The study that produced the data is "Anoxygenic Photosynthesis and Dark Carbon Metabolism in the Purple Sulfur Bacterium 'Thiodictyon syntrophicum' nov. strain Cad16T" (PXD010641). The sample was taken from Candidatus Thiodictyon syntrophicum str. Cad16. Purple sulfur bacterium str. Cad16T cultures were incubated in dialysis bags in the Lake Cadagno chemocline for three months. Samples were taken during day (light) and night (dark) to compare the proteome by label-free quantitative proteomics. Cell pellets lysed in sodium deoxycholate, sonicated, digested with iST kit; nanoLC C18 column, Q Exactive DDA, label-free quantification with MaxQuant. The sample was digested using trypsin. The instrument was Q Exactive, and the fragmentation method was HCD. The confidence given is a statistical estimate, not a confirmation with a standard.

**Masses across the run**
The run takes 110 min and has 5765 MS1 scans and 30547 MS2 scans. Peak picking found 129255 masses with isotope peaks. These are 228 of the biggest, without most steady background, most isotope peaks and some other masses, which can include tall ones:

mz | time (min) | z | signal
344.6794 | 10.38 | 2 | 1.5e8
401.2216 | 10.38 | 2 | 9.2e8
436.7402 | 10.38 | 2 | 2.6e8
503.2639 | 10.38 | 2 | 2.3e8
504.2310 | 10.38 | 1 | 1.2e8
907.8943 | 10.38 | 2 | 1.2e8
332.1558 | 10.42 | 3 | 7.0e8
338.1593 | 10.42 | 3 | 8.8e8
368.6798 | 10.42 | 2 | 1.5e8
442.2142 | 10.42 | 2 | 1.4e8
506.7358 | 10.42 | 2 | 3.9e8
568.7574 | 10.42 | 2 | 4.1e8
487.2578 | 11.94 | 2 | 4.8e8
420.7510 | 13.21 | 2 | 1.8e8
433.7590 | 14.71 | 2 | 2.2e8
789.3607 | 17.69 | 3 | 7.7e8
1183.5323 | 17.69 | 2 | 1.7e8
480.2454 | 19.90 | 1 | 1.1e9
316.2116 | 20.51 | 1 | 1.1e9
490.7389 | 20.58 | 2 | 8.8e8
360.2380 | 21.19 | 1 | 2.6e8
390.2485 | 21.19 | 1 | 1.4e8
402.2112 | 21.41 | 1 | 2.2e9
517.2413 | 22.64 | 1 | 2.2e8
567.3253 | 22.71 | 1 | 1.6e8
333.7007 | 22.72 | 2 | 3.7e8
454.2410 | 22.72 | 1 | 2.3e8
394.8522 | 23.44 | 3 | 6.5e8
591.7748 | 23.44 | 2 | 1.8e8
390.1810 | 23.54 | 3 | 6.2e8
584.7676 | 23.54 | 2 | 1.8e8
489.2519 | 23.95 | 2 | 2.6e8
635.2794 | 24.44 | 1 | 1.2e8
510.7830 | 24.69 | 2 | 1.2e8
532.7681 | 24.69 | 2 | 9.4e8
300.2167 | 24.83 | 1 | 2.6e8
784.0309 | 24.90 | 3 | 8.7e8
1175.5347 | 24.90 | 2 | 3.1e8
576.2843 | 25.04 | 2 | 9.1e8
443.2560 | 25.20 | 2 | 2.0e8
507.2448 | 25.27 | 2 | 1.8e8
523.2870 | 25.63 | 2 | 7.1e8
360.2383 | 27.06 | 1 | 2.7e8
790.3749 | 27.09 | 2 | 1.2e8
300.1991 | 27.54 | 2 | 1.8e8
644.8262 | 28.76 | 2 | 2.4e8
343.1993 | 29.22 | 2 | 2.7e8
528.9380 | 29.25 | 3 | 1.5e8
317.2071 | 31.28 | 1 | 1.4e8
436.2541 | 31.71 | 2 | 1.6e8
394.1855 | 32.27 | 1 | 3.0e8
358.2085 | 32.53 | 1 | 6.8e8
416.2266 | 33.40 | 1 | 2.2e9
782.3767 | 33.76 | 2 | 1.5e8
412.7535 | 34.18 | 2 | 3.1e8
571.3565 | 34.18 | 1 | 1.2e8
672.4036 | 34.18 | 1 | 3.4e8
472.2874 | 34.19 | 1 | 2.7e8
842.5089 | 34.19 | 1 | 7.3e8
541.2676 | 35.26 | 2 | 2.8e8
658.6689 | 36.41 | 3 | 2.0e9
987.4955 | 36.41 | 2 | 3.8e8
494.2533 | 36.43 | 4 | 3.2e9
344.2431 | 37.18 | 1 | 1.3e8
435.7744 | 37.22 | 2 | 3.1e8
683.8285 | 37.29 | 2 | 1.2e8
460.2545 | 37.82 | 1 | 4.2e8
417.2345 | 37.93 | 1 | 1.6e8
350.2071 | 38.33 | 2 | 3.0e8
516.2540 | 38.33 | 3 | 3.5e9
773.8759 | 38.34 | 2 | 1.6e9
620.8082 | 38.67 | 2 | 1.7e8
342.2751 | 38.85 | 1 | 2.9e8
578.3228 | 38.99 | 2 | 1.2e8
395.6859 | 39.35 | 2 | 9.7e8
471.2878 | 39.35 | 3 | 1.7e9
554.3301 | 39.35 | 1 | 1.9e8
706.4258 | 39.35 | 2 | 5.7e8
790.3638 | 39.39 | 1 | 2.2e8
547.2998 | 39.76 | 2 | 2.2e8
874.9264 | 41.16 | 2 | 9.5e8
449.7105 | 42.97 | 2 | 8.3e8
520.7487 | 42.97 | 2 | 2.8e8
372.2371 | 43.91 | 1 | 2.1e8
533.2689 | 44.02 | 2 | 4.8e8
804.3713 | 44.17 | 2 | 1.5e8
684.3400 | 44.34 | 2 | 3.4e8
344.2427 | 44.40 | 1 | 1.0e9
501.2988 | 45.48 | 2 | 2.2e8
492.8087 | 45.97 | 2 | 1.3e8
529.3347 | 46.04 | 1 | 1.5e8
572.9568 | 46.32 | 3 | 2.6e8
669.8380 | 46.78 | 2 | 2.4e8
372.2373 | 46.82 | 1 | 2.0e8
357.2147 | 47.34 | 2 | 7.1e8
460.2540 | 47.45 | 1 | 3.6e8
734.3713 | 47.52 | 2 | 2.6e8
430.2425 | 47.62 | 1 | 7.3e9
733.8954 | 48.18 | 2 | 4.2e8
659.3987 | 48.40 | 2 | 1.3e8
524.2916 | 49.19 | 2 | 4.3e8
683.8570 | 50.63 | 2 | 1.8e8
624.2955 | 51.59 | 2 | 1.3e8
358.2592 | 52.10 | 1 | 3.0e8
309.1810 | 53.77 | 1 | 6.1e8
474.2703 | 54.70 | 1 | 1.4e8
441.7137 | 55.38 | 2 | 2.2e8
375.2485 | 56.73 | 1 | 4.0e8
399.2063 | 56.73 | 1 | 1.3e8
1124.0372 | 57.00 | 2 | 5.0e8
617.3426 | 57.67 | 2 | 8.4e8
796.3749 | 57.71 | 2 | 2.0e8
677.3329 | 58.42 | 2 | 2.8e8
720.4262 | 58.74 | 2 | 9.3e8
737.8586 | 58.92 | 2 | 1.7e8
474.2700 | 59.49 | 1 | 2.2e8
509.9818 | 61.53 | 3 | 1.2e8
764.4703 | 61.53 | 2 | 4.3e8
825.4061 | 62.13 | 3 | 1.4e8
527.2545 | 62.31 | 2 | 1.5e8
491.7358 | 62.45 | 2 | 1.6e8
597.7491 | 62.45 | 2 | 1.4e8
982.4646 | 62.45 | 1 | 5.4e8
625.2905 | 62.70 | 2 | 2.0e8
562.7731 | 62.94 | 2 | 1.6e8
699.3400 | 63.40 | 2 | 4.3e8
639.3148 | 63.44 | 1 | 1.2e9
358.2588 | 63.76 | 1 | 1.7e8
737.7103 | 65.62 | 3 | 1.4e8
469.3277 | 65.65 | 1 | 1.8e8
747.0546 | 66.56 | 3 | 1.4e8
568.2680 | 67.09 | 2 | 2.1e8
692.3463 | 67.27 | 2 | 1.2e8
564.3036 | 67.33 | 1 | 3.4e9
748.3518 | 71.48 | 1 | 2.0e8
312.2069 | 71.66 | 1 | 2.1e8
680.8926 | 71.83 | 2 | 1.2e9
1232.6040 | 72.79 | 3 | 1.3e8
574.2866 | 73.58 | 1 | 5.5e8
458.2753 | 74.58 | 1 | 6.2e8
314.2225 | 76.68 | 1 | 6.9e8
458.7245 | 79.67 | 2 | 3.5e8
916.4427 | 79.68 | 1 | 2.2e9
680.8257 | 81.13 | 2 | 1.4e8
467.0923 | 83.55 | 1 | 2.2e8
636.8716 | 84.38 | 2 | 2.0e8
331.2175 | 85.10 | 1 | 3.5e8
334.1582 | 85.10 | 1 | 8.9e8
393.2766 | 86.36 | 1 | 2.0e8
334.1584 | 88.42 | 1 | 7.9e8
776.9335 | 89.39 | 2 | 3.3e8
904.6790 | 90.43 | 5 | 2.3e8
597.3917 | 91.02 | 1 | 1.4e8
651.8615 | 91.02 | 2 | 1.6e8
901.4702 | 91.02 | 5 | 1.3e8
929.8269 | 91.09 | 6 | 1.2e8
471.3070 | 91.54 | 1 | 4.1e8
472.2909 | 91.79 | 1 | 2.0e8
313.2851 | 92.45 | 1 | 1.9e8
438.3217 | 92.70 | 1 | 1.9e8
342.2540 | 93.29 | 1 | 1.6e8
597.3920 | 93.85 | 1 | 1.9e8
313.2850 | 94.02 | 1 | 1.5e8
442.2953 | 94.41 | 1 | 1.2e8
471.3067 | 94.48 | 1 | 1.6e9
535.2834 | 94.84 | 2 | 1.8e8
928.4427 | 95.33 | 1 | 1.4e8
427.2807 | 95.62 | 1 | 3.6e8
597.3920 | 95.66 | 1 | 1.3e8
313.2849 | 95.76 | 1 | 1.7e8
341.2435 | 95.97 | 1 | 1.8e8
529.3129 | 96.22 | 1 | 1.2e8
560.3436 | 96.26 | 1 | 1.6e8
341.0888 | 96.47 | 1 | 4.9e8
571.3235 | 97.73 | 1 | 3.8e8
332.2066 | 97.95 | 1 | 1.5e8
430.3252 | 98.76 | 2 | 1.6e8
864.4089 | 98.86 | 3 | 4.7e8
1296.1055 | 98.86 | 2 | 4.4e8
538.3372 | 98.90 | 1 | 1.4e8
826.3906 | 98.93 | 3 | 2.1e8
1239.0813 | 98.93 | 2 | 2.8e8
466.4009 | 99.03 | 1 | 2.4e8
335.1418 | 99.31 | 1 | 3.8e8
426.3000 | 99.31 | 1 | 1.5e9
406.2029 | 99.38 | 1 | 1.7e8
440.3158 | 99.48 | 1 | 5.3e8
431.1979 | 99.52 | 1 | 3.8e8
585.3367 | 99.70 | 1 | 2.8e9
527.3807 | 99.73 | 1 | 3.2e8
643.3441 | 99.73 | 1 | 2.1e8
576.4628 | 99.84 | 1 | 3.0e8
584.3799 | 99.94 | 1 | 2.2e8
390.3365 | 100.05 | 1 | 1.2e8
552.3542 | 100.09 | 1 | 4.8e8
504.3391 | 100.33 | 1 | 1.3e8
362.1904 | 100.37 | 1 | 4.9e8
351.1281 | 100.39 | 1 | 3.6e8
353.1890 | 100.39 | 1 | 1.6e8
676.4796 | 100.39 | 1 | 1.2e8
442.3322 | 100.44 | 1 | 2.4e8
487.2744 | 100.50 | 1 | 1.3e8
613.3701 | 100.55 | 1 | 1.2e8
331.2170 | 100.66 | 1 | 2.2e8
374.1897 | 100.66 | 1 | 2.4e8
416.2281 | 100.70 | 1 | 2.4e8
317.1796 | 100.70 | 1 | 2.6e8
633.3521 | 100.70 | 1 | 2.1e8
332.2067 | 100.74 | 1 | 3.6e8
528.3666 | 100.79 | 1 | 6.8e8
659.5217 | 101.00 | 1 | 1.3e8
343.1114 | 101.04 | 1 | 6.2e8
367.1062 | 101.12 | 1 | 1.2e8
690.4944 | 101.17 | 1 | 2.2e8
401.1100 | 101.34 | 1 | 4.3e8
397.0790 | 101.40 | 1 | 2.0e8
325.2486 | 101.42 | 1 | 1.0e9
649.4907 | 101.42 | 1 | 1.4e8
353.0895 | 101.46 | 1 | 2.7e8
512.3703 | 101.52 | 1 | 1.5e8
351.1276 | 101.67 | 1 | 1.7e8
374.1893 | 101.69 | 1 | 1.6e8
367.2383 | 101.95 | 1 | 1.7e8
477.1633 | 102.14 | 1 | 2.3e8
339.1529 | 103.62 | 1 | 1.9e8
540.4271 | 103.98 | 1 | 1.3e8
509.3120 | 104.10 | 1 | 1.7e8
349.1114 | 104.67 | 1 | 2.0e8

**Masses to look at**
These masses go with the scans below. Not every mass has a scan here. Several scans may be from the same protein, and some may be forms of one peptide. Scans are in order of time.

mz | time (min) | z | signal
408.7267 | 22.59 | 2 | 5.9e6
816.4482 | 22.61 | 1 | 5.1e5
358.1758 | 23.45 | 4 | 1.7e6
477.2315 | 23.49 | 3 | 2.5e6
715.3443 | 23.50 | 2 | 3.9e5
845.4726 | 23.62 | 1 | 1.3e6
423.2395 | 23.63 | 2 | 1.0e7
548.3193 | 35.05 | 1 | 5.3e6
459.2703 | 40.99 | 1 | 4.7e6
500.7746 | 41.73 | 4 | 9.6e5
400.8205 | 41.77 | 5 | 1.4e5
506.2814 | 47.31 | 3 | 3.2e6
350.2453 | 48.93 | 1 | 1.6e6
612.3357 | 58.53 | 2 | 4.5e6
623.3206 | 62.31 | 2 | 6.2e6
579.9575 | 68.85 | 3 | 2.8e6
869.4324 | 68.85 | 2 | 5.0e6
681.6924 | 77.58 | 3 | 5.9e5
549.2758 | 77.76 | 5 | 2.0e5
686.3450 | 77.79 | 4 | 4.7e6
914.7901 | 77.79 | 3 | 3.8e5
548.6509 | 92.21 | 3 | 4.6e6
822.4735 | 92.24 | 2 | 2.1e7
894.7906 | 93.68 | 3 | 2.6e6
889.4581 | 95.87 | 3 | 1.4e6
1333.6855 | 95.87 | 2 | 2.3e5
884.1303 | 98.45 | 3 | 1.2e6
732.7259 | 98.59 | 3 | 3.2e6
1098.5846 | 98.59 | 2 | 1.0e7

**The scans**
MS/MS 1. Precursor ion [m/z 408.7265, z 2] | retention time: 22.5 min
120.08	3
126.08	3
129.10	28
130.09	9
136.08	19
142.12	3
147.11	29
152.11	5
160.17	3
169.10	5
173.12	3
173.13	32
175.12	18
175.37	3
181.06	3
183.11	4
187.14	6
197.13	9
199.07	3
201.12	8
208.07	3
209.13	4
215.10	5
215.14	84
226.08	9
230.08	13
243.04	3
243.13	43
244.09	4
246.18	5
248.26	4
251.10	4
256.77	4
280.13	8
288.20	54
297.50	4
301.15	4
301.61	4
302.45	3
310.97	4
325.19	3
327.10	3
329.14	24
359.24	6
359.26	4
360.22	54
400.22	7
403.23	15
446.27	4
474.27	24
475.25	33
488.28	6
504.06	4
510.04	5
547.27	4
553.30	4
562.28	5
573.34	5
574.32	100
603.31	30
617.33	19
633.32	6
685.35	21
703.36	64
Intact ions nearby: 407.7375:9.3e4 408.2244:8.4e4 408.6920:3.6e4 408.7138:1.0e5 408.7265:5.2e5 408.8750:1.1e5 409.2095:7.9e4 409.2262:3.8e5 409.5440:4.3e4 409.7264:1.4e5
Potential peptides: {"LEVDGGVK": "99%"}
Peak identities:
| m/z | ion |
|---|---|
| 129.10 | y1-H2O |
| 130.09 | y1-NH3 |
| 147.11 | y1 |
| 215.10 | int. VD |
| 215.14 | a2 |
| 230.08 | int. DGG |
| 243.13 | b2 |
| 246.18 | y2 |
| 329.14 | int. VDGG |
| 360.22 | y4 |
| 400.22 | precursor-NH3++ |
| 475.25 | y5 |
| 574.32 | y6 |
| 685.35 | y7-H2O |
| 703.36 | y7 |

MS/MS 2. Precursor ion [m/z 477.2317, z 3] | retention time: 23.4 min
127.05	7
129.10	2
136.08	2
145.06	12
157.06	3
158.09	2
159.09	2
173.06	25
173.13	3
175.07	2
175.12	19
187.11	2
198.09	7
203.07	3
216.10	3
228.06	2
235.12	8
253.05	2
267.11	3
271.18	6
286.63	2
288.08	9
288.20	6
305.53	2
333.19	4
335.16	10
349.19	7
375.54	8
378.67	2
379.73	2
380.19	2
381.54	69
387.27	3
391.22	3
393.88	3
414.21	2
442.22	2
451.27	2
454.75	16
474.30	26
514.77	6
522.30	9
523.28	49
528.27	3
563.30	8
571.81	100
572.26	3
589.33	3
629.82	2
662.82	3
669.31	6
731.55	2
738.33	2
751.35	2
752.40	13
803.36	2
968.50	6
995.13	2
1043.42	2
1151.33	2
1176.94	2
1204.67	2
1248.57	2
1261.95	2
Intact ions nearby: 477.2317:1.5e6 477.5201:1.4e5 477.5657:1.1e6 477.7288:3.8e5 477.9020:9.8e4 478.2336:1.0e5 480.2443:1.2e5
Potential peptides: {"DGDPHRYDSVIR": "99%"}
Peak identities:
| m/z | ion |
|---|---|
| 136.08 | immonium Y |
| 145.06 | a2 |
| 158.09 | y1-NH3 |
| 173.06 | b2 |
| 175.07 | int. DS-CO |
| 175.12 | y1 |
| 187.11 | int. SV |
| 203.07 | int. DS |
| 235.12 | int. PH |
| 271.18 | y2-NH3 |
| 288.08 | b3 |
| 288.20 | y2 |
| 381.54 | y9+++ |
| 387.27 | y3 |
| 391.22 | int. PHR |
| 454.75 | y7++ |
| 474.30 | y4 |
| 514.77 | y8-NH3++ |
| 523.28 | y8++ |
| 563.30 | y9-NH3++ |
| 571.81 | y9++ |
| 572.26 | int. HRYD |
| 589.33 | y5 |
| 669.31 | int. PHRYD |
| 752.40 | y6 |
| 1043.42 | b9 |

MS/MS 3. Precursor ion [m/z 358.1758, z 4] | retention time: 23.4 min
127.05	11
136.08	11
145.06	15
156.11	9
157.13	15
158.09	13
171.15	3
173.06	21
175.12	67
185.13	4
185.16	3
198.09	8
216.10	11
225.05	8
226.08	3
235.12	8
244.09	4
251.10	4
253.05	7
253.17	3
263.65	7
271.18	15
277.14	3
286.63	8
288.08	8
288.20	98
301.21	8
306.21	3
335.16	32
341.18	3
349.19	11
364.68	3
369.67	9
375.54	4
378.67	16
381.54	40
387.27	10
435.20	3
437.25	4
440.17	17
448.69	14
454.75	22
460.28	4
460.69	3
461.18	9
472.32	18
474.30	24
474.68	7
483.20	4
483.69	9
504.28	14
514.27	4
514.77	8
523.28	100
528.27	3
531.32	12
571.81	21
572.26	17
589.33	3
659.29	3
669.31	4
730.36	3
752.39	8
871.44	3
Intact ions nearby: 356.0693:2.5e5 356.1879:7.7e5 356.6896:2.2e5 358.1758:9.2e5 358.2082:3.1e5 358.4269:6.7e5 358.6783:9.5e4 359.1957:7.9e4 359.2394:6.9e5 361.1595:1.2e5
The same neutral mass as scan 2, in a different charge state and at about the same time. The peaks in common include scan 2's y3, y4, y5, y6, y7++, y8++, y9++ and y9+++.
Potential peptides: {"DGDPHRYDSVIR": "99%"}
Peak identities:
| m/z | ion |
|---|---|
| 136.08 | immonium Y |
| 145.06 | a2 |
| 158.09 | y1-NH3 |
| 173.06 | b2 |
| 175.12 | y1 |
| 235.12 | int. PH |
| 271.18 | y2-NH3 |
| 288.08 | b3 |
| 288.20 | y2 |
| 349.19 | y8+++ |
| 381.54 | y9+++ |
| 387.27 | y3 |
| 435.20 | int. RYD |
| 454.75 | y7++ |
| 474.30 | y4 |
| 514.27 | y8-H2O++ |
| 514.77 | y8-NH3++ |
| 523.28 | y8++ |
| 571.81 | y9++ |
| 572.26 | int. HRYD |
| 589.33 | y5 |
| 669.31 | int. PHRYD |
| 752.39 | y6 |

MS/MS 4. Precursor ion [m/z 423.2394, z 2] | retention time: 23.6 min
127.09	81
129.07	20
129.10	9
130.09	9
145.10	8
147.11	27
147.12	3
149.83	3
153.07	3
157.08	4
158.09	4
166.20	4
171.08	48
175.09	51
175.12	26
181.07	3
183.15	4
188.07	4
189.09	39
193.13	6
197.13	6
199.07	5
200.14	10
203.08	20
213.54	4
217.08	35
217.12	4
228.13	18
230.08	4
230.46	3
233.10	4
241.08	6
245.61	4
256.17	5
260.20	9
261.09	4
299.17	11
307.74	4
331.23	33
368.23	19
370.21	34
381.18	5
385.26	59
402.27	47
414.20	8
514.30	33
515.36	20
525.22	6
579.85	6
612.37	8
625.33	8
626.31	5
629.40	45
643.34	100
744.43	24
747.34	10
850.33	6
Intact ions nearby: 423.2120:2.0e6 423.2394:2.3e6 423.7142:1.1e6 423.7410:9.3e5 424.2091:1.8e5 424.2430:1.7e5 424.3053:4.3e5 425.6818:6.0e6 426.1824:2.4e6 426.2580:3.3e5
Potential peptides: {"TDNIAAIK": "99%"}
Peak identities:
| m/z | ion |
|---|---|
| 129.10 | y1-H2O |
| 130.09 | y1-NH3 |
| 147.11 | y1 |
| 189.09 | a2 |
| 199.07 | b2-H2O |
| 217.08 | b2 |
| 256.17 | int. IAA |
| 260.20 | y2 |
| 299.17 | int. NIA |
| 331.23 | y3 |
| 370.21 | int. NIAA |
| 402.27 | y4 |
| 414.20 | int. DNIA |
| 515.36 | y5 |
| 612.37 | y6-NH3 |
| 629.40 | y6 |
| 744.43 | y7 |

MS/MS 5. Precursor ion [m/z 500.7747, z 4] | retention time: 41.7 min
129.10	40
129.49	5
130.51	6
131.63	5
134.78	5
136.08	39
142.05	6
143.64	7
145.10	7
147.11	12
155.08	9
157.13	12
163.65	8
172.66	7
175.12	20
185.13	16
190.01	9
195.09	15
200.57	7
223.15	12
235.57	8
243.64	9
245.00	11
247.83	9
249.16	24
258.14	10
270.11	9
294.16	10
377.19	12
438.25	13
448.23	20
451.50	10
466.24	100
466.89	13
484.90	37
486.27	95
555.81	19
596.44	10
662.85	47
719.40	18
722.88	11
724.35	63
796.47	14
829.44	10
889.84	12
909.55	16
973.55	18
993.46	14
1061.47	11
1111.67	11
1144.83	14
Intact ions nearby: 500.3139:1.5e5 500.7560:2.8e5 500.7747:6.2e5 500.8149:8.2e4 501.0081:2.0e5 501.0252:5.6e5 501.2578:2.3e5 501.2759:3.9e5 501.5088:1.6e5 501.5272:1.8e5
Potential peptides: {"HGVTAPIDVHLM[+15.9949]VKPVDR": "99%"}
Peak identities:
| m/z | ion |
|---|---|
| 175.12 | y1 |
| 195.09 | b2 |
| 243.64 | y4++ |
| 258.14 | int. GVT |
| 294.16 | b3 |
| 377.19 | b4-H2O |
| 438.25 | a5 |
| 448.23 | b5-H2O |
| 466.24 | b5 |
| 486.27 | y4 |
| 555.81 | y9++ |
| 662.85 | y11++ |
| 719.40 | y12++ |
| 796.47 | y7-CH4SO |
| 909.55 | y8-CH4SO |
| 973.55 | y8 |

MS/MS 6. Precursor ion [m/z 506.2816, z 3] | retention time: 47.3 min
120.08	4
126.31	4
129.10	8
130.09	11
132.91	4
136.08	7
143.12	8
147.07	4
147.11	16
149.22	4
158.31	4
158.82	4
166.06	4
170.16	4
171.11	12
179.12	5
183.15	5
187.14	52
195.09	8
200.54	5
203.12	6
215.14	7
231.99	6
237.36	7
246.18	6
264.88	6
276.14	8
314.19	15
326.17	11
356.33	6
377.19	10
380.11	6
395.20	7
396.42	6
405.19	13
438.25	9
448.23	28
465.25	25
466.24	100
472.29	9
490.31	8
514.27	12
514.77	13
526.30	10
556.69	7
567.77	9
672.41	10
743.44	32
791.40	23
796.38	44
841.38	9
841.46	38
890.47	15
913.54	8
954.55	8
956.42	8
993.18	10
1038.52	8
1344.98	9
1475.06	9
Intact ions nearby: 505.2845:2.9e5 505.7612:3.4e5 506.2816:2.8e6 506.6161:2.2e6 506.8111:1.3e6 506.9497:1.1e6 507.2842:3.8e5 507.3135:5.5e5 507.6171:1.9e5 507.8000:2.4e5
Compared with scan 5, this peptide measures about 483.25 Da lighter. Recurring here: that scan's b2 and b5. Shifted by that mass, divided by the ion's charge: scan 5's y8 to 490.31 (y4 here), y9++ to 314.19 (y5++ here).
Potential peptides: {"HGVTAPIDVHLMVK": "99%"}
Peak identities:
| m/z | ion |
|---|---|
| 129.10 | y1-H2O |
| 130.09 | y1-NH3 |
| 147.11 | y1 |
| 195.09 | b2 |
| 246.18 | y2 |
| 276.14 | b3-H2O |
| 314.19 | y5++ |
| 326.17 | int. PID |
| 377.19 | b4-H2O |
| 395.20 | b4 |
| 438.25 | a5 |
| 448.23 | b5-H2O |
| 465.25 | int. IDVH |
| 466.24 | b5 |
| 490.31 | y4 |
| 514.27 | b10++ |
| 514.77 | b10++ isotope |
| 526.30 | y9++ |
| 791.40 | b8 |
| 841.46 | y7 |
| 890.47 | b9 |
| 954.55 | y8 |

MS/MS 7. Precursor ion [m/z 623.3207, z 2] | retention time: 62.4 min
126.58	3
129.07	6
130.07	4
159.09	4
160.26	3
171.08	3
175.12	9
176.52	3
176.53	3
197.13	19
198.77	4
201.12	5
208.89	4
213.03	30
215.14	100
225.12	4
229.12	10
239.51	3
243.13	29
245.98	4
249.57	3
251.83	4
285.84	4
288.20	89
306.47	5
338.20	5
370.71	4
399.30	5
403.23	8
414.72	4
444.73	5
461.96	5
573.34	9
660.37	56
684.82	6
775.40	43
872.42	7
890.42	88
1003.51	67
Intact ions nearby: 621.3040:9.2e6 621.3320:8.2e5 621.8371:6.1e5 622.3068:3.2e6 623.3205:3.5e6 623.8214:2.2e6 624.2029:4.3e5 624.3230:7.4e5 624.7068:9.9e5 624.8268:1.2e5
Potential peptides: {"EIIDDSGLDIR": "99%"}
Peak identities:
| m/z | ion |
|---|---|
| 175.12 | y1 |
| 201.12 | int. ID-CO |
| 215.14 | a2 |
| 225.12 | b2-H2O |
| 229.12 | int. ID |
| 243.13 | b2 |
| 288.20 | y2 |
| 338.20 | b3-H2O |
| 403.23 | y3 |
| 573.34 | y5 |
| 660.37 | y6 |
| 775.40 | y7 |
| 872.42 | y8-H2O |
| 890.42 | y8 |
| 1003.51 | y9 |

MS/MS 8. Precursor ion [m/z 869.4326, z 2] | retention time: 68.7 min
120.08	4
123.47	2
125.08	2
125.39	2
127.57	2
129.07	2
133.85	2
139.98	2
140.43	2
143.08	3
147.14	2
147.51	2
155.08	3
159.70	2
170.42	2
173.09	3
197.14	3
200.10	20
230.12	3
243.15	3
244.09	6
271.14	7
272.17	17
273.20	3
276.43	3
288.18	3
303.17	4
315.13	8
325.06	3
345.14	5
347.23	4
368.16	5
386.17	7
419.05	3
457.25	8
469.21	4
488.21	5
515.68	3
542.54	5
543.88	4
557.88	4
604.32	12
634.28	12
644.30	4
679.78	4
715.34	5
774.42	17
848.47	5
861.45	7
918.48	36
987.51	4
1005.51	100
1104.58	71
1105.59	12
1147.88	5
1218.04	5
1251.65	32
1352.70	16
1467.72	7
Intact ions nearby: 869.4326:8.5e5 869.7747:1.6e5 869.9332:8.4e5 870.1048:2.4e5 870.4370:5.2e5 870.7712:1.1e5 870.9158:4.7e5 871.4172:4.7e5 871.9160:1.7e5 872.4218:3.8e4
Potential peptides: {"AAGADTFVSGSGIFGQPR": "99%"}
Peak identities:
| m/z | ion |
|---|---|
| 120.08 | immonium F |
| 129.07 | int. AG |
| 143.08 | b2 |
| 200.10 | b3 |
| 243.15 | a4 |
| 244.09 | int. GAD |
| 271.14 | b4 |
| 272.17 | y2 |
| 315.13 | int. AGAD |
| 345.14 | int. GADT |
| 368.16 | b5-H2O |
| 386.17 | b5 |
| 457.25 | y4 |
| 469.21 | b6-H2O |
| 604.32 | y5 |
| 634.28 | b7 |
| 715.34 | b8-H2O |
| 774.42 | y7 |
| 861.45 | y8 |
| 918.48 | y9 |
| 987.51 | y10-H2O |
| 1005.51 | y10 |
| 1104.58 | y11 |
| 1251.65 | y12 |
| 1352.70 | y13 |
| 1467.72 | y14 |

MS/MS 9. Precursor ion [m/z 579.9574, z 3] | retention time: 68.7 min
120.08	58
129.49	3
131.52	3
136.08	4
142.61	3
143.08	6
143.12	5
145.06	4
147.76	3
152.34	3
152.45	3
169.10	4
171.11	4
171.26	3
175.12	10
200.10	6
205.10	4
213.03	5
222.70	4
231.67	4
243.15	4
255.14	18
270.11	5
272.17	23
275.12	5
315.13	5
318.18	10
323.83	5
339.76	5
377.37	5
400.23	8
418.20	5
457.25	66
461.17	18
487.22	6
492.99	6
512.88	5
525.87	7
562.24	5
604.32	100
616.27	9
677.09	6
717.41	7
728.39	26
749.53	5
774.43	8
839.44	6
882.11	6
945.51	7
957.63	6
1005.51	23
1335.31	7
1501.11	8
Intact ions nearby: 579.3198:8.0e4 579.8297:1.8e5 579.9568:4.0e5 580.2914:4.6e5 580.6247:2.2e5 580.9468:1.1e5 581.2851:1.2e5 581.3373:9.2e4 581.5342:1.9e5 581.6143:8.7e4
Same neutral mass as scan 8, in a different charge state and at about the same time. The peaks in common include scan 8's b2, b3, y2, y4, y5, y7 and y10.
Potential peptides: {"AAGADTFVSGSGIFGQPR": "99%"}
Peak identities:
| m/z | ion |
|---|---|
| 120.08 | immonium F |
| 143.08 | b2 |
| 143.12 | int. GI-CO |
| 145.06 | int. SG |
| 171.11 | int. GI |
| 175.12 | y1 |
| 200.10 | b3 |
| 205.10 | int. FG |
| 255.14 | y2-NH3 |
| 272.17 | y2 |
| 315.13 | int. AGAD |
| 318.18 | int. GIF |
| 400.23 | y3 |
| 457.25 | y4 |
| 487.22 | b6 |
| 604.32 | y5 |
| 616.27 | b7-H2O |
| 717.41 | y6 |
| 774.43 | y7 |
| 1005.51 | y10 |

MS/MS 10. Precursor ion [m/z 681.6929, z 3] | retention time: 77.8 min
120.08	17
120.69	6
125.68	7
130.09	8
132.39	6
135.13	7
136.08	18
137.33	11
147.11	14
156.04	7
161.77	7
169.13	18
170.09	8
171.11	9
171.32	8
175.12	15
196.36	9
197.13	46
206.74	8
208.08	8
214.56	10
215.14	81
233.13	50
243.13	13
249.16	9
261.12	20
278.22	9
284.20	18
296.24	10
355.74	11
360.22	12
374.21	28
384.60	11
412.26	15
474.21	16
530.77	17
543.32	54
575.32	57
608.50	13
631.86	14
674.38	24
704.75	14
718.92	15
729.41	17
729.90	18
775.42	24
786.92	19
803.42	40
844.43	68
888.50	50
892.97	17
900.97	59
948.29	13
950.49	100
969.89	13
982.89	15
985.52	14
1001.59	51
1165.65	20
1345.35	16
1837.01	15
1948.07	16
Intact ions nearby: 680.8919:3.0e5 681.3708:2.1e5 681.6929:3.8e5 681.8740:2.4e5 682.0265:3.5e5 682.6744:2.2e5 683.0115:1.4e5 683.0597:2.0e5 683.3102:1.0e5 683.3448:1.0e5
Potential peptides: {"EIIDDSGLDIRLEVDGGVK": "90%"}
Peak identities:
| m/z | ion |
|---|---|
| 130.09 | y1-NH3 |
| 147.11 | y1 |
| 215.14 | a2 |
| 243.13 | b2 |
| 360.22 | y4 |
| 543.32 | y10++ |
| 729.41 | y14++ |
| 786.92 | y15++ |
| 844.43 | y16++ |
| 900.97 | y17++ |
Likely co-fragmented peptide: LGLQFEVSALER (2+, m/z 681.37): b2 171.11, y1 175.12, b3 284.20, b4 412.26, y5 575.32, y6 674.38, y7 803.42, y8 950.49

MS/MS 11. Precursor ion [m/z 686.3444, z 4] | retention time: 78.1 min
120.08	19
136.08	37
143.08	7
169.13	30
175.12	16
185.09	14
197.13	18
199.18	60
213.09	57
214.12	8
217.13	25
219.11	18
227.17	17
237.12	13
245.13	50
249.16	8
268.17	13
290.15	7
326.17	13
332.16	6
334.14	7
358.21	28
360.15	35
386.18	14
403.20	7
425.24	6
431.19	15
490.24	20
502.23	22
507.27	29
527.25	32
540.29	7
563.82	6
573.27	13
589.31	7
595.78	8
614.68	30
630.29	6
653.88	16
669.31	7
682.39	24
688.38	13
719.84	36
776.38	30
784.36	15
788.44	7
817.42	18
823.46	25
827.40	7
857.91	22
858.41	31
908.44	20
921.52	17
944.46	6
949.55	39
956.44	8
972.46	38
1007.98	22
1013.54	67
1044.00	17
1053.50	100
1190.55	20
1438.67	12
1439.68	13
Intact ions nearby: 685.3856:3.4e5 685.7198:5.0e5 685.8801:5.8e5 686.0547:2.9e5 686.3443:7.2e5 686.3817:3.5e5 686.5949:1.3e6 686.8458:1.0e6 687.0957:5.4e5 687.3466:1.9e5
Potential peptides: {"IIPDFAAAGATYITFHPEASEHIDR": "99%"}
Peak identities:
| m/z | ion |
|---|---|
| 120.08 | immonium F |
| 136.08 | immonium Y |
| 175.12 | y1 |
| 199.18 | a2 |
| 214.12 | int. AAA |
| 227.17 | b2 |
| 290.15 | y2 |
| 326.17 | int. IPD |
| 334.14 | int. DFA |
| 360.15 | int. PDF |
| 386.18 | int. TFH |
| 431.19 | int. PDFA |
| 502.23 | int. PDFAA |
| 527.25 | y9++ |
| 540.29 | y4 |
| 573.27 | int. PDFAAA |
| 595.78 | y10++ |
| 669.31 | y11++ |
| 719.84 | y12++ |
| 776.38 | y13++ |
| 827.40 | y7 |
| 857.91 | y14++ |
| 858.41 | y14++ isotope |
| 908.44 | y15++ |
| 956.44 | y8 |
| 972.46 | y17++ |
| 1007.98 | y18++ |
| 1053.50 | y9 |
| 1190.55 | y10 |
| 1438.67 | y12 |
| 1439.68 | y12 isotope |

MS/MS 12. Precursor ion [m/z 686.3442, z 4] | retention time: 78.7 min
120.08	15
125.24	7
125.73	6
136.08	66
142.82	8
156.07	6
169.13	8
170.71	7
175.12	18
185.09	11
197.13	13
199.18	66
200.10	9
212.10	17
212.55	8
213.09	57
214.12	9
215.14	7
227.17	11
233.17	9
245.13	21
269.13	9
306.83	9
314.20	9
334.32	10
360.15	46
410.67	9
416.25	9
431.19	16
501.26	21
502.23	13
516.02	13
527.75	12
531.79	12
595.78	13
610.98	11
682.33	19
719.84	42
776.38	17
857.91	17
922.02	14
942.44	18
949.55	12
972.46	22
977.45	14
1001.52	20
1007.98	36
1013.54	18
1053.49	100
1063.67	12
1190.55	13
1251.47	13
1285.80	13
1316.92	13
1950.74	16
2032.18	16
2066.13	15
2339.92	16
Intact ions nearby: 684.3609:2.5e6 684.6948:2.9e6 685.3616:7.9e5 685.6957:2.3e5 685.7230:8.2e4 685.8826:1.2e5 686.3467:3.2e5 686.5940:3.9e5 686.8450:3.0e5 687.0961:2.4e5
The same precursor as scan 11. The peaks in common include that scan's y9, y10, y10++, y12++, y13++, y14++, y17++ and y18++.
Potential peptides: {"IIPDFAAAGATYITFHPEASEHIDR": "90%"}
Peak identities:
| m/z | ion |
|---|---|
| 120.08 | immonium F |
| 136.08 | immonium Y |
| 175.12 | y1 |
| 185.09 | int. PD-CO |
| 197.13 | int. IT-H2O |
| 199.18 | a2 |
| 200.10 | int. AAG |
| 213.09 | int. PD |
| 214.12 | int. AAA |
| 215.14 | int. IT |
| 227.17 | b2 |
| 360.15 | int. PDF |
| 431.19 | int. PDFA |
| 502.23 | int. PDFAA |
| 595.78 | y10++ |
| 719.84 | y12++ |
| 776.38 | y13++ |
| 857.91 | y14++ |
| 972.46 | y17++ |
| 1007.98 | y18++ |
| 1053.49 | y9 |
| 1190.55 | y10 |

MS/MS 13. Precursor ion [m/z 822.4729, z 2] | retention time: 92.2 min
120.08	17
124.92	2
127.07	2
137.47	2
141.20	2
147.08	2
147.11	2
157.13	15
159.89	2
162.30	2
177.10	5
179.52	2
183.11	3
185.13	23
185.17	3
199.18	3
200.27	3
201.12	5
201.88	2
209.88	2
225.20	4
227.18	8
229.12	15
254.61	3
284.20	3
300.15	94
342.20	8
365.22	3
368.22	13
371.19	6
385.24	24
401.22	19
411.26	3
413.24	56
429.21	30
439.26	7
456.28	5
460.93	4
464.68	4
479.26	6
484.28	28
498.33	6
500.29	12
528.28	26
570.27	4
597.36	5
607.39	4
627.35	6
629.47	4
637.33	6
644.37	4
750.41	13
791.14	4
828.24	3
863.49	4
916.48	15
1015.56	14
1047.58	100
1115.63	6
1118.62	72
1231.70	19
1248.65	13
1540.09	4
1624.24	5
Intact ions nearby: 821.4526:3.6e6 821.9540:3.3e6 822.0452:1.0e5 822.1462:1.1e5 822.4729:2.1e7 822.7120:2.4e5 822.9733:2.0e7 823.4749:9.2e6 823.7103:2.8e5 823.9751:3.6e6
Potential peptides: {"ALDLIAPSILSANFAK": "99%"}
Peak identities:
| m/z | ion |
|---|---|
| 120.08 | immonium F |
| 147.11 | y1 |
| 157.13 | a2 |
| 185.13 | b2 |
| 199.18 | int. LI-CO |
| 201.12 | y2-NH3 |
| 227.18 | int. LI |
| 229.12 | int. LD |
| 300.15 | b3 |
| 342.20 | int. LDL |
| 365.22 | y3 |
| 385.24 | a4 |
| 411.26 | int. PSIL |
| 413.24 | b4 |
| 479.26 | y4 |
| 597.36 | b6 |
| 637.33 | y6 |
| 750.41 | y7 |
| 863.49 | y8 |
| 1047.58 | y10 |
| 1118.62 | y11 |
| 1231.70 | y12 |

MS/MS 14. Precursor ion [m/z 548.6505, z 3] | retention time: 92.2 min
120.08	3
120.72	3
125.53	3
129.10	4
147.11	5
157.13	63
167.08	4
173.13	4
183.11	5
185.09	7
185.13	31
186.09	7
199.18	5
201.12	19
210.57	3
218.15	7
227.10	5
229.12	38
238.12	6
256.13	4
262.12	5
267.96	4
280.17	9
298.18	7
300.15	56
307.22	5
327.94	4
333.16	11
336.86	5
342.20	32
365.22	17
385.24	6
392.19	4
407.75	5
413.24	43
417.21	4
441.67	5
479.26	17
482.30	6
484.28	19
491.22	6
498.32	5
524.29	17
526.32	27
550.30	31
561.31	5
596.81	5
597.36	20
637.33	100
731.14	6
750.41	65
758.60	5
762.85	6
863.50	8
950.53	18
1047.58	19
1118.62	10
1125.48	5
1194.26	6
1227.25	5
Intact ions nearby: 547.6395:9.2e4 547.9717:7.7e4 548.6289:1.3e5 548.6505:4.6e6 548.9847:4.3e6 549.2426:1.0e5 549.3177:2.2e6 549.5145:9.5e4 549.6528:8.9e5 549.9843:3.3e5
Same neutral mass as scan 13, at another charge and at about the same time. Recurring here: scan 13's y1, y3, y4, y6, y7, y8, y10 and y11.
Potential peptides: {"ALDLIAPSILSANFAK": "99%"}
Peak identities:
| m/z | ion |
|---|---|
| 120.08 | immonium F |
| 129.10 | y1-H2O |
| 147.11 | y1 |
| 157.13 | a2 |
| 167.08 | int. PS-H2O |
| 183.11 | y3++ |
| 185.09 | int. PS |
| 185.13 | b2 |
| 186.09 | int. AN |
| 201.12 | y2-NH3 |
| 218.15 | y2 |
| 229.12 | int. LD |
| 238.12 | int. APS-H2O |
| 256.13 | int. APS |
| 262.12 | int. NF |
| 280.17 | int. PSI-H2O |
| 298.18 | int. PSI |
| 300.15 | b3 |
| 333.16 | int. ANF |
| 342.20 | int. LDL |
| 365.22 | y3 |
| 385.24 | a4 |
| 413.24 | b4 |
| 479.26 | y4 |
| 498.32 | a5 |
| 524.29 | y10++ |
| 526.32 | b5 |
| 550.30 | y5 |
| 597.36 | b6 |
| 637.33 | y6 |
| 750.41 | y7 |
| 863.50 | y8 |
| 950.53 | y9 |
| 1047.58 | y10 |
| 1118.62 | y11 |

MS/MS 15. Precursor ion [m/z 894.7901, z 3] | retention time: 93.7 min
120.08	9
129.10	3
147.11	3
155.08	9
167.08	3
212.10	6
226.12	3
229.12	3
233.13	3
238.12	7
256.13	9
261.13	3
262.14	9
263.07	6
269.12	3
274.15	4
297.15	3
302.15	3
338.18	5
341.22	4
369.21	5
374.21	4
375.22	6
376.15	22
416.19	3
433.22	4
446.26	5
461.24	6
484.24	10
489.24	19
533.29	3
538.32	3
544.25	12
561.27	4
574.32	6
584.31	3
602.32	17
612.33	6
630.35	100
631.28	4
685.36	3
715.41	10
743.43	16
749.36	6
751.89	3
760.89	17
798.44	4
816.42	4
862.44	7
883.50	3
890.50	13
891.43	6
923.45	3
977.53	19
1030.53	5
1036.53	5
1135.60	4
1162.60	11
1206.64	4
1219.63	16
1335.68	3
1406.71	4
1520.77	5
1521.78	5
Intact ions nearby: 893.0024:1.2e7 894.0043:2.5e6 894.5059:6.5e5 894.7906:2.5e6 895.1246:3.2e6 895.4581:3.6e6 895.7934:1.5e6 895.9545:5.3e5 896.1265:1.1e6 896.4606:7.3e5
Potential peptides: {"IDM[+15.9949]ILLM[+15.9949]SVNPGFGGQSFIPSALDK": "99%"}
Peak identities:
| m/z | ion |
|---|---|
| 120.08 | immonium F |
| 129.10 | y1-H2O |
| 147.11 | y1 |
| 155.08 | int. PG |
| 212.10 | int. NP |
| 229.12 | b2 |
| 233.13 | int. M[+15.9949]I-CO |
| 238.12 | int. PSA-H2O |
| 256.13 | int. PSA |
| 261.13 | int. M[+15.9949]I |
| 262.14 | y2 |
| 263.07 | int. DM[+15.9949] |
| 269.12 | int. NPG |
| 302.15 | int. PGF |
| 369.21 | int. IPSA |
| 374.21 | int. M[+15.9949]IL |
| 375.22 | y3 |
| 376.15 | b3 |
| 416.19 | int. NPGF |
| 446.26 | y4 |
| 461.24 | a4 |
| 484.24 | int. PSALD |
| 489.24 | b4 |
| 533.29 | y5 |
| 538.32 | b5-CH4SO |
| 544.25 | int. PGFGGQ |
| 574.32 | a5 |
| 584.31 | b5-H2O |
| 602.32 | b5 |
| 612.33 | y6-H2O |
| 630.35 | y6 |
| 715.41 | b6 |
| 743.43 | y7 |
| 751.89 | y15-H2O++ |
| 760.89 | y15++ |
| 798.44 | b7-CH4SO |
| 862.44 | b7 |
| 890.50 | y8 |
| 977.53 | y9 |
| 1030.53 | b9-H2O |
| 1219.63 | y12 |

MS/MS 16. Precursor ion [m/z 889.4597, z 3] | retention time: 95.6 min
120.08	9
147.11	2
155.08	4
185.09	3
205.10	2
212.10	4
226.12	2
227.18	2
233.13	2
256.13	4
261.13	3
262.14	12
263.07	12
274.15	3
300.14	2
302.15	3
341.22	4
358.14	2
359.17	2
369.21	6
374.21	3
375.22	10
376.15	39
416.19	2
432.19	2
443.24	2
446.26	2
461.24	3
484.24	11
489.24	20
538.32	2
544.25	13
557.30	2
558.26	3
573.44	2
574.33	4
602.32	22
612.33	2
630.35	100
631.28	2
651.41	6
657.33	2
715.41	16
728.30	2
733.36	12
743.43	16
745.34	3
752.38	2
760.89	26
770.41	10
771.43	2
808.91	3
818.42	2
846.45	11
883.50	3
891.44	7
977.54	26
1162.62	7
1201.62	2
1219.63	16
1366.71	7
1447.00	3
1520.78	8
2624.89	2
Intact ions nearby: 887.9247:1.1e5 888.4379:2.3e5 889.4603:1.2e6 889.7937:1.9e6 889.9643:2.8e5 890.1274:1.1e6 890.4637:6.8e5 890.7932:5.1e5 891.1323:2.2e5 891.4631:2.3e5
Compared with scan 15, the neutral mass is about 15.99 Da lighter. The peaks in common include scan 15's y2, y3, y4, y6, y7, y9, y12 and y15++. Moved by the same mass: that scan's b7 to 846.45.
Potential peptides: {"IDM[+15.9949]ILLMSVNPGFGGQSFIPSALDK": "99%"}
Peak identities:
| m/z | ion |
|---|---|
| 120.08 | immonium F |
| 147.11 | y1 |
| 155.08 | int. PG |
| 185.09 | int. PS |
| 205.10 | int. GF |
| 212.10 | int. NP |
| 227.18 | int. IL |
| 233.13 | int. M[+15.9949]I-CO |
| 256.13 | int. PSA |
| 261.13 | int. M[+15.9949]I |
| 262.14 | y2 |
| 263.07 | int. DM[+15.9949] |
| 302.15 | int. PGF |
| 358.14 | b3-H2O |
| 359.17 | int. PGFG |
| 369.21 | int. IPSA |
| 374.21 | int. M[+15.9949]IL |
| 375.22 | y3 |
| 376.15 | b3 |
| 416.19 | int. NPGF |
| 432.19 | int. MSVN |
| 446.26 | y4 |
| 461.24 | a4 |
| 484.24 | int. PSALD |
| 489.24 | b4 |
| 538.32 | b5-CH4SO |
| 544.25 | int. PGFGGQ |
| 574.33 | a5 |
| 602.32 | b5 |
| 612.33 | y6-H2O |
| 630.35 | y6 |
| 651.41 | b6-CH4SO |
| 715.41 | b6 |
| 743.43 | y7 |
| 752.38 | y15-NH3++ |
| 760.89 | y15++ |
| 808.91 | y16-H2O++ |
| 846.45 | b7 |
| 977.54 | y9 |
| 1162.62 | y11 |
| 1201.62 | y12-H2O |
| 1219.63 | y12 |
| 1366.71 | y13 |
| 1520.78 | y15 |

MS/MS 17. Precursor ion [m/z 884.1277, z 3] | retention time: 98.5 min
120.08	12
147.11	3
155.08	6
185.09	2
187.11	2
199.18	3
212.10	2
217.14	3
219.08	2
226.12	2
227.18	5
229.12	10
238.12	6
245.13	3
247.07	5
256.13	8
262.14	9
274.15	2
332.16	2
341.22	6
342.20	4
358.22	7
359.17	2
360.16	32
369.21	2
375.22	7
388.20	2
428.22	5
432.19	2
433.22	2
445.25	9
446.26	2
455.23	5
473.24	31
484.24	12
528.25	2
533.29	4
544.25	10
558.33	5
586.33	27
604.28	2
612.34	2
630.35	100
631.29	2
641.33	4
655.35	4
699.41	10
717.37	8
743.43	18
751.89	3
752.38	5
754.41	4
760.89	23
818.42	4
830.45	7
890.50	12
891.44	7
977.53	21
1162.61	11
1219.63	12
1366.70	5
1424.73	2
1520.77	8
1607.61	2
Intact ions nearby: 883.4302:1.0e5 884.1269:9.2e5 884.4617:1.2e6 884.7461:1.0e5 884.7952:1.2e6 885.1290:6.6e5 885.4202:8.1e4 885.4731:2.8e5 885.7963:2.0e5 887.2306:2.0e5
Against scan 16, the neutral mass is about 16.00 Da lighter. Recurring here: that scan's y6, y7, y9, y11, y12, y13, y15 and y15++. Moved by the same mass: that scan's b3 to 360.16, b4 to 473.24, b5 to 586.33, b6 to 699.41, b7 to 830.45.
Potential peptides: {"IDMILLMSVNPGFGGQSFIPSALDK": "99%"}
Peak identities:
| m/z | ion |
|---|---|
| 120.08 | immonium F |
| 147.11 | y1 |
| 155.08 | int. PG |
| 185.09 | int. PS |
| 187.11 | int. SV |
| 199.18 | int. IL-CO |
| 212.10 | int. NP |
| 217.14 | int. MI-CO |
| 219.08 | int. MS |
| 227.18 | int. IL |
| 229.12 | b2 |
| 238.12 | int. PSA-H2O |
| 245.13 | int. MI |
| 247.07 | int. DM |
| 256.13 | int. PSA |
| 262.14 | y2 |
| 332.16 | a3 |
| 358.22 | int. MIL |
| 359.17 | int. PGFG |
| 360.16 | b3 |
| 369.21 | int. IPSA |
| 375.22 | y3 |
| 432.19 | int. MSVN |
| 445.25 | a4 |
| 446.26 | y4 |
| 455.23 | b4-H2O |
| 473.24 | b4 |
| 484.24 | int. PSALD |
| 533.29 | y5 |
| 544.25 | int. PGFGGQ |
| 558.33 | a5 |
| 586.33 | b5 |
| 612.34 | y6-H2O |
| 630.35 | y6 |
| 699.41 | b6 |
| 743.43 | y7 |
| 751.89 | y15-H2O++ |
| 760.89 | y15++ |
| 830.45 | b7 |
| 890.50 | y8 |
| 977.53 | y9 |
| 1162.61 | y11 |
| 1219.63 | y12 |
| 1366.70 | y13 |
| 1520.77 | y15 |

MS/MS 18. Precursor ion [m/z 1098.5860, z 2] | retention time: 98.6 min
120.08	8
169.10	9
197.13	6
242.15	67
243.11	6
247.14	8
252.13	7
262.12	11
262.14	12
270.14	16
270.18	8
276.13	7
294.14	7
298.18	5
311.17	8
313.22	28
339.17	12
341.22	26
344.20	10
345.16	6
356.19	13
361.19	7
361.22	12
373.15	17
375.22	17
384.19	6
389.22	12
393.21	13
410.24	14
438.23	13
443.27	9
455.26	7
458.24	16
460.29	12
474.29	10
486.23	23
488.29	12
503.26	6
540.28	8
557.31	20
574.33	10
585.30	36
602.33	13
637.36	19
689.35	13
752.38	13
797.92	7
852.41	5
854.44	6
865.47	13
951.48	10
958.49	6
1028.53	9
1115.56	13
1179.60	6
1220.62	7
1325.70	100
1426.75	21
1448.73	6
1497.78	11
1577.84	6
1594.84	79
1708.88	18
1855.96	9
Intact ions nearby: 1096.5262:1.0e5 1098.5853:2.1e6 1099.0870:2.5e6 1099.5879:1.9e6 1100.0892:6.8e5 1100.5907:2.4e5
Potential peptides: {"AGLVFNPATPLSYLDYVLDK": "99%"}
Peak identities:
| m/z | ion |
|---|---|
| 120.08 | immonium F |
| 169.10 | int. PA |
| 242.15 | b3 |
| 247.14 | int. VF |
| 252.13 | int. PAT-H2O |
| 262.12 | int. FN |
| 262.14 | y2 |
| 270.14 | int. PAT |
| 270.18 | int. GLV |
| 298.18 | int. PLS |
| 313.22 | a4 |
| 341.22 | b4 |
| 361.19 | int. VFN |
| 375.22 | y3 |
| 384.19 | int. NPAT |
| 458.24 | int. VFNP |
| 460.29 | a5 |
| 474.29 | y4 |
| 488.29 | b5 |
| 574.33 | a6 |
| 585.30 | b6-NH3 |
| 602.33 | b6 |
| 637.36 | y5 |
| 689.35 | int. PLSYLD |
| 752.38 | y6 |
| 797.92 | y14++ |
| 854.44 | b9-NH3 |
| 865.47 | y7 |
| 1028.53 | y8 |
| 1115.56 | y9 |
| 1325.70 | y11 |
| 1426.75 | y12 |
| 1497.78 | y13 |
| 1594.84 | y14 |
| 1708.88 | y15 |
| 1855.96 | y16 |

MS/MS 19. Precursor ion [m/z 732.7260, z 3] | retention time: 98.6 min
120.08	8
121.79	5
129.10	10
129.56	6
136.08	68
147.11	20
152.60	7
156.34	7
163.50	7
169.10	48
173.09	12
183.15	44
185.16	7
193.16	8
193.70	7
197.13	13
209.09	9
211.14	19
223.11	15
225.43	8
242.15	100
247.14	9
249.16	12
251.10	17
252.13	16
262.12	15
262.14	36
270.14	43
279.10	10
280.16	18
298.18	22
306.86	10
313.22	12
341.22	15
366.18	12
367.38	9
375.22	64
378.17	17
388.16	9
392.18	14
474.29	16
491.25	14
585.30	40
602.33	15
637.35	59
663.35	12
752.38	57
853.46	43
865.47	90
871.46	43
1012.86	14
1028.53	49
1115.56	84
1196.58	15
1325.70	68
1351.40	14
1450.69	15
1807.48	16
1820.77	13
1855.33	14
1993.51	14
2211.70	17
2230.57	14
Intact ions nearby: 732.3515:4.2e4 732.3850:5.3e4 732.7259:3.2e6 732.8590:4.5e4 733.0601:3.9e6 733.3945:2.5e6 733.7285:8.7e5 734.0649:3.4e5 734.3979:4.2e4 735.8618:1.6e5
Same neutral mass as scan 18, at another charge and at about the same time. Recurring here: scan 18's y3, y4, y5, y6, y7, y8, y9 and y11.
Potential peptides: {"AGLVFNPATPLSYLDYVLDK": "99%"}
Peak identities:
| m/z | ion |
|---|---|
| 120.08 | immonium F |
| 129.10 | y1-H2O |
| 136.08 | immonium Y |
| 147.11 | y1 |
| 169.10 | int. PA |
| 173.09 | int. AT |
| 183.15 | int. PL-CO |
| 211.14 | int. PL |
| 223.11 | int. SY-CO |
| 242.15 | b3 |
| 247.14 | int. VF |
| 251.10 | int. SY |
| 252.13 | int. PAT-H2O |
| 262.12 | int. FN |
| 262.14 | y2 |
| 270.14 | int. PAT |
| 279.10 | int. DY |
| 280.16 | int. PLS-H2O |
| 298.18 | int. PLS |
| 313.22 | a4 |
| 341.22 | b4 |
| 375.22 | y3 |
| 378.17 | int. DYV |
| 392.18 | int. YLD |
| 474.29 | y4 |
| 491.25 | int. LDYV |
| 585.30 | b6-NH3 |
| 602.33 | b6 |
| 637.35 | y5 |
| 663.35 | y11++ |
| 752.38 | y6 |
| 853.46 | b9-H2O |
| 865.47 | y7 |
| 871.46 | b9 |
| 1028.53 | y8 |
| 1115.56 | y9 |
| 1325.70 | y11 |

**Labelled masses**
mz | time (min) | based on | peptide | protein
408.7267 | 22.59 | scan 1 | LEVDGGVK | rpe
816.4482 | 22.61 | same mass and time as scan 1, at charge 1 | LEVDGGVK | rpe
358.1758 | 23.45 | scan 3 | DGDPHRYDSVIR | rpe
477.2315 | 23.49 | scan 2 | DGDPHRYDSVIR | rpe
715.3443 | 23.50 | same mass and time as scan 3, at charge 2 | DGDPHRYDSVIR | rpe
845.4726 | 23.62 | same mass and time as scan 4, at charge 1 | TDNIAAIK | rpe
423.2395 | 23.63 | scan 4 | TDNIAAIK | rpe
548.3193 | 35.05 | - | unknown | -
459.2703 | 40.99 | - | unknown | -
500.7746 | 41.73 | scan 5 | HGVTAPIDVHLM[+15.9949]VKPVDR | rpe
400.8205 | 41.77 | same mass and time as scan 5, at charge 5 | HGVTAPIDVHLM[+15.9949]VKPVDR | rpe
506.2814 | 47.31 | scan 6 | HGVTAPIDVHLMVK | rpe
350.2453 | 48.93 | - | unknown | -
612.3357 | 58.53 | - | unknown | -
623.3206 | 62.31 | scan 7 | EIIDDSGLDIR | rpe
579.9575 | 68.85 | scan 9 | AAGADTFVSGSGIFGQPR | rpe
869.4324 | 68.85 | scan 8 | AAGADTFVSGSGIFGQPR | rpe
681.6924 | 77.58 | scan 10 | EIIDDSGLDIRLEVDGGVK | rpe
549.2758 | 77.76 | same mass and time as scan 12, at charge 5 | IIPDFAAAGATYITFHPEASEHIDR | rpe
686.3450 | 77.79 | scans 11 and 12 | IIPDFAAAGATYITFHPEASEHIDR | rpe
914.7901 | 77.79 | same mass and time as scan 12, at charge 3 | IIPDFAAAGATYITFHPEASEHIDR | rpe
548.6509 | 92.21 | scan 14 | ALDLIAPSILSANFAK | rpe
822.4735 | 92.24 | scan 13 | ALDLIAPSILSANFAK | rpe
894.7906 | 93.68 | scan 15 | IDM[+15.9949]ILLM[+15.9949]SVNPGFGGQSFIPSALDK | rpe
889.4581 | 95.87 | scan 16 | IDM[+15.9949]ILLMSVNPGFGGQSFIPSALDK | rpe
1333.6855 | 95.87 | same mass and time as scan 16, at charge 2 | IDM[+15.9949]ILLMSVNPGFGGQSFIPSALDK | rpe
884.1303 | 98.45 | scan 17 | IDMILLMSVNPGFGGQSFIPSALDK | rpe
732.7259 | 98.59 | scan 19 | AGLVFNPATPLSYLDYVLDK | rpe
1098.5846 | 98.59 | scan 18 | AGLVFNPATPLSYLDYVLDK | rpe

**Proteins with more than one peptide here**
- Scans 1, 2, 3, 4, 5, 6, 7, 8, 9, 10, 11, 12, 13, 14, 15, 16, 17, 18 and 19: 12 peptides of Ribulose-phosphate 3-epimerase (rpe, A0A2K8UCW4, Candidatus Thiodictyon). These scans cover residues 2-17, 59-101, 113-157 and 163-219 of its 230 residues.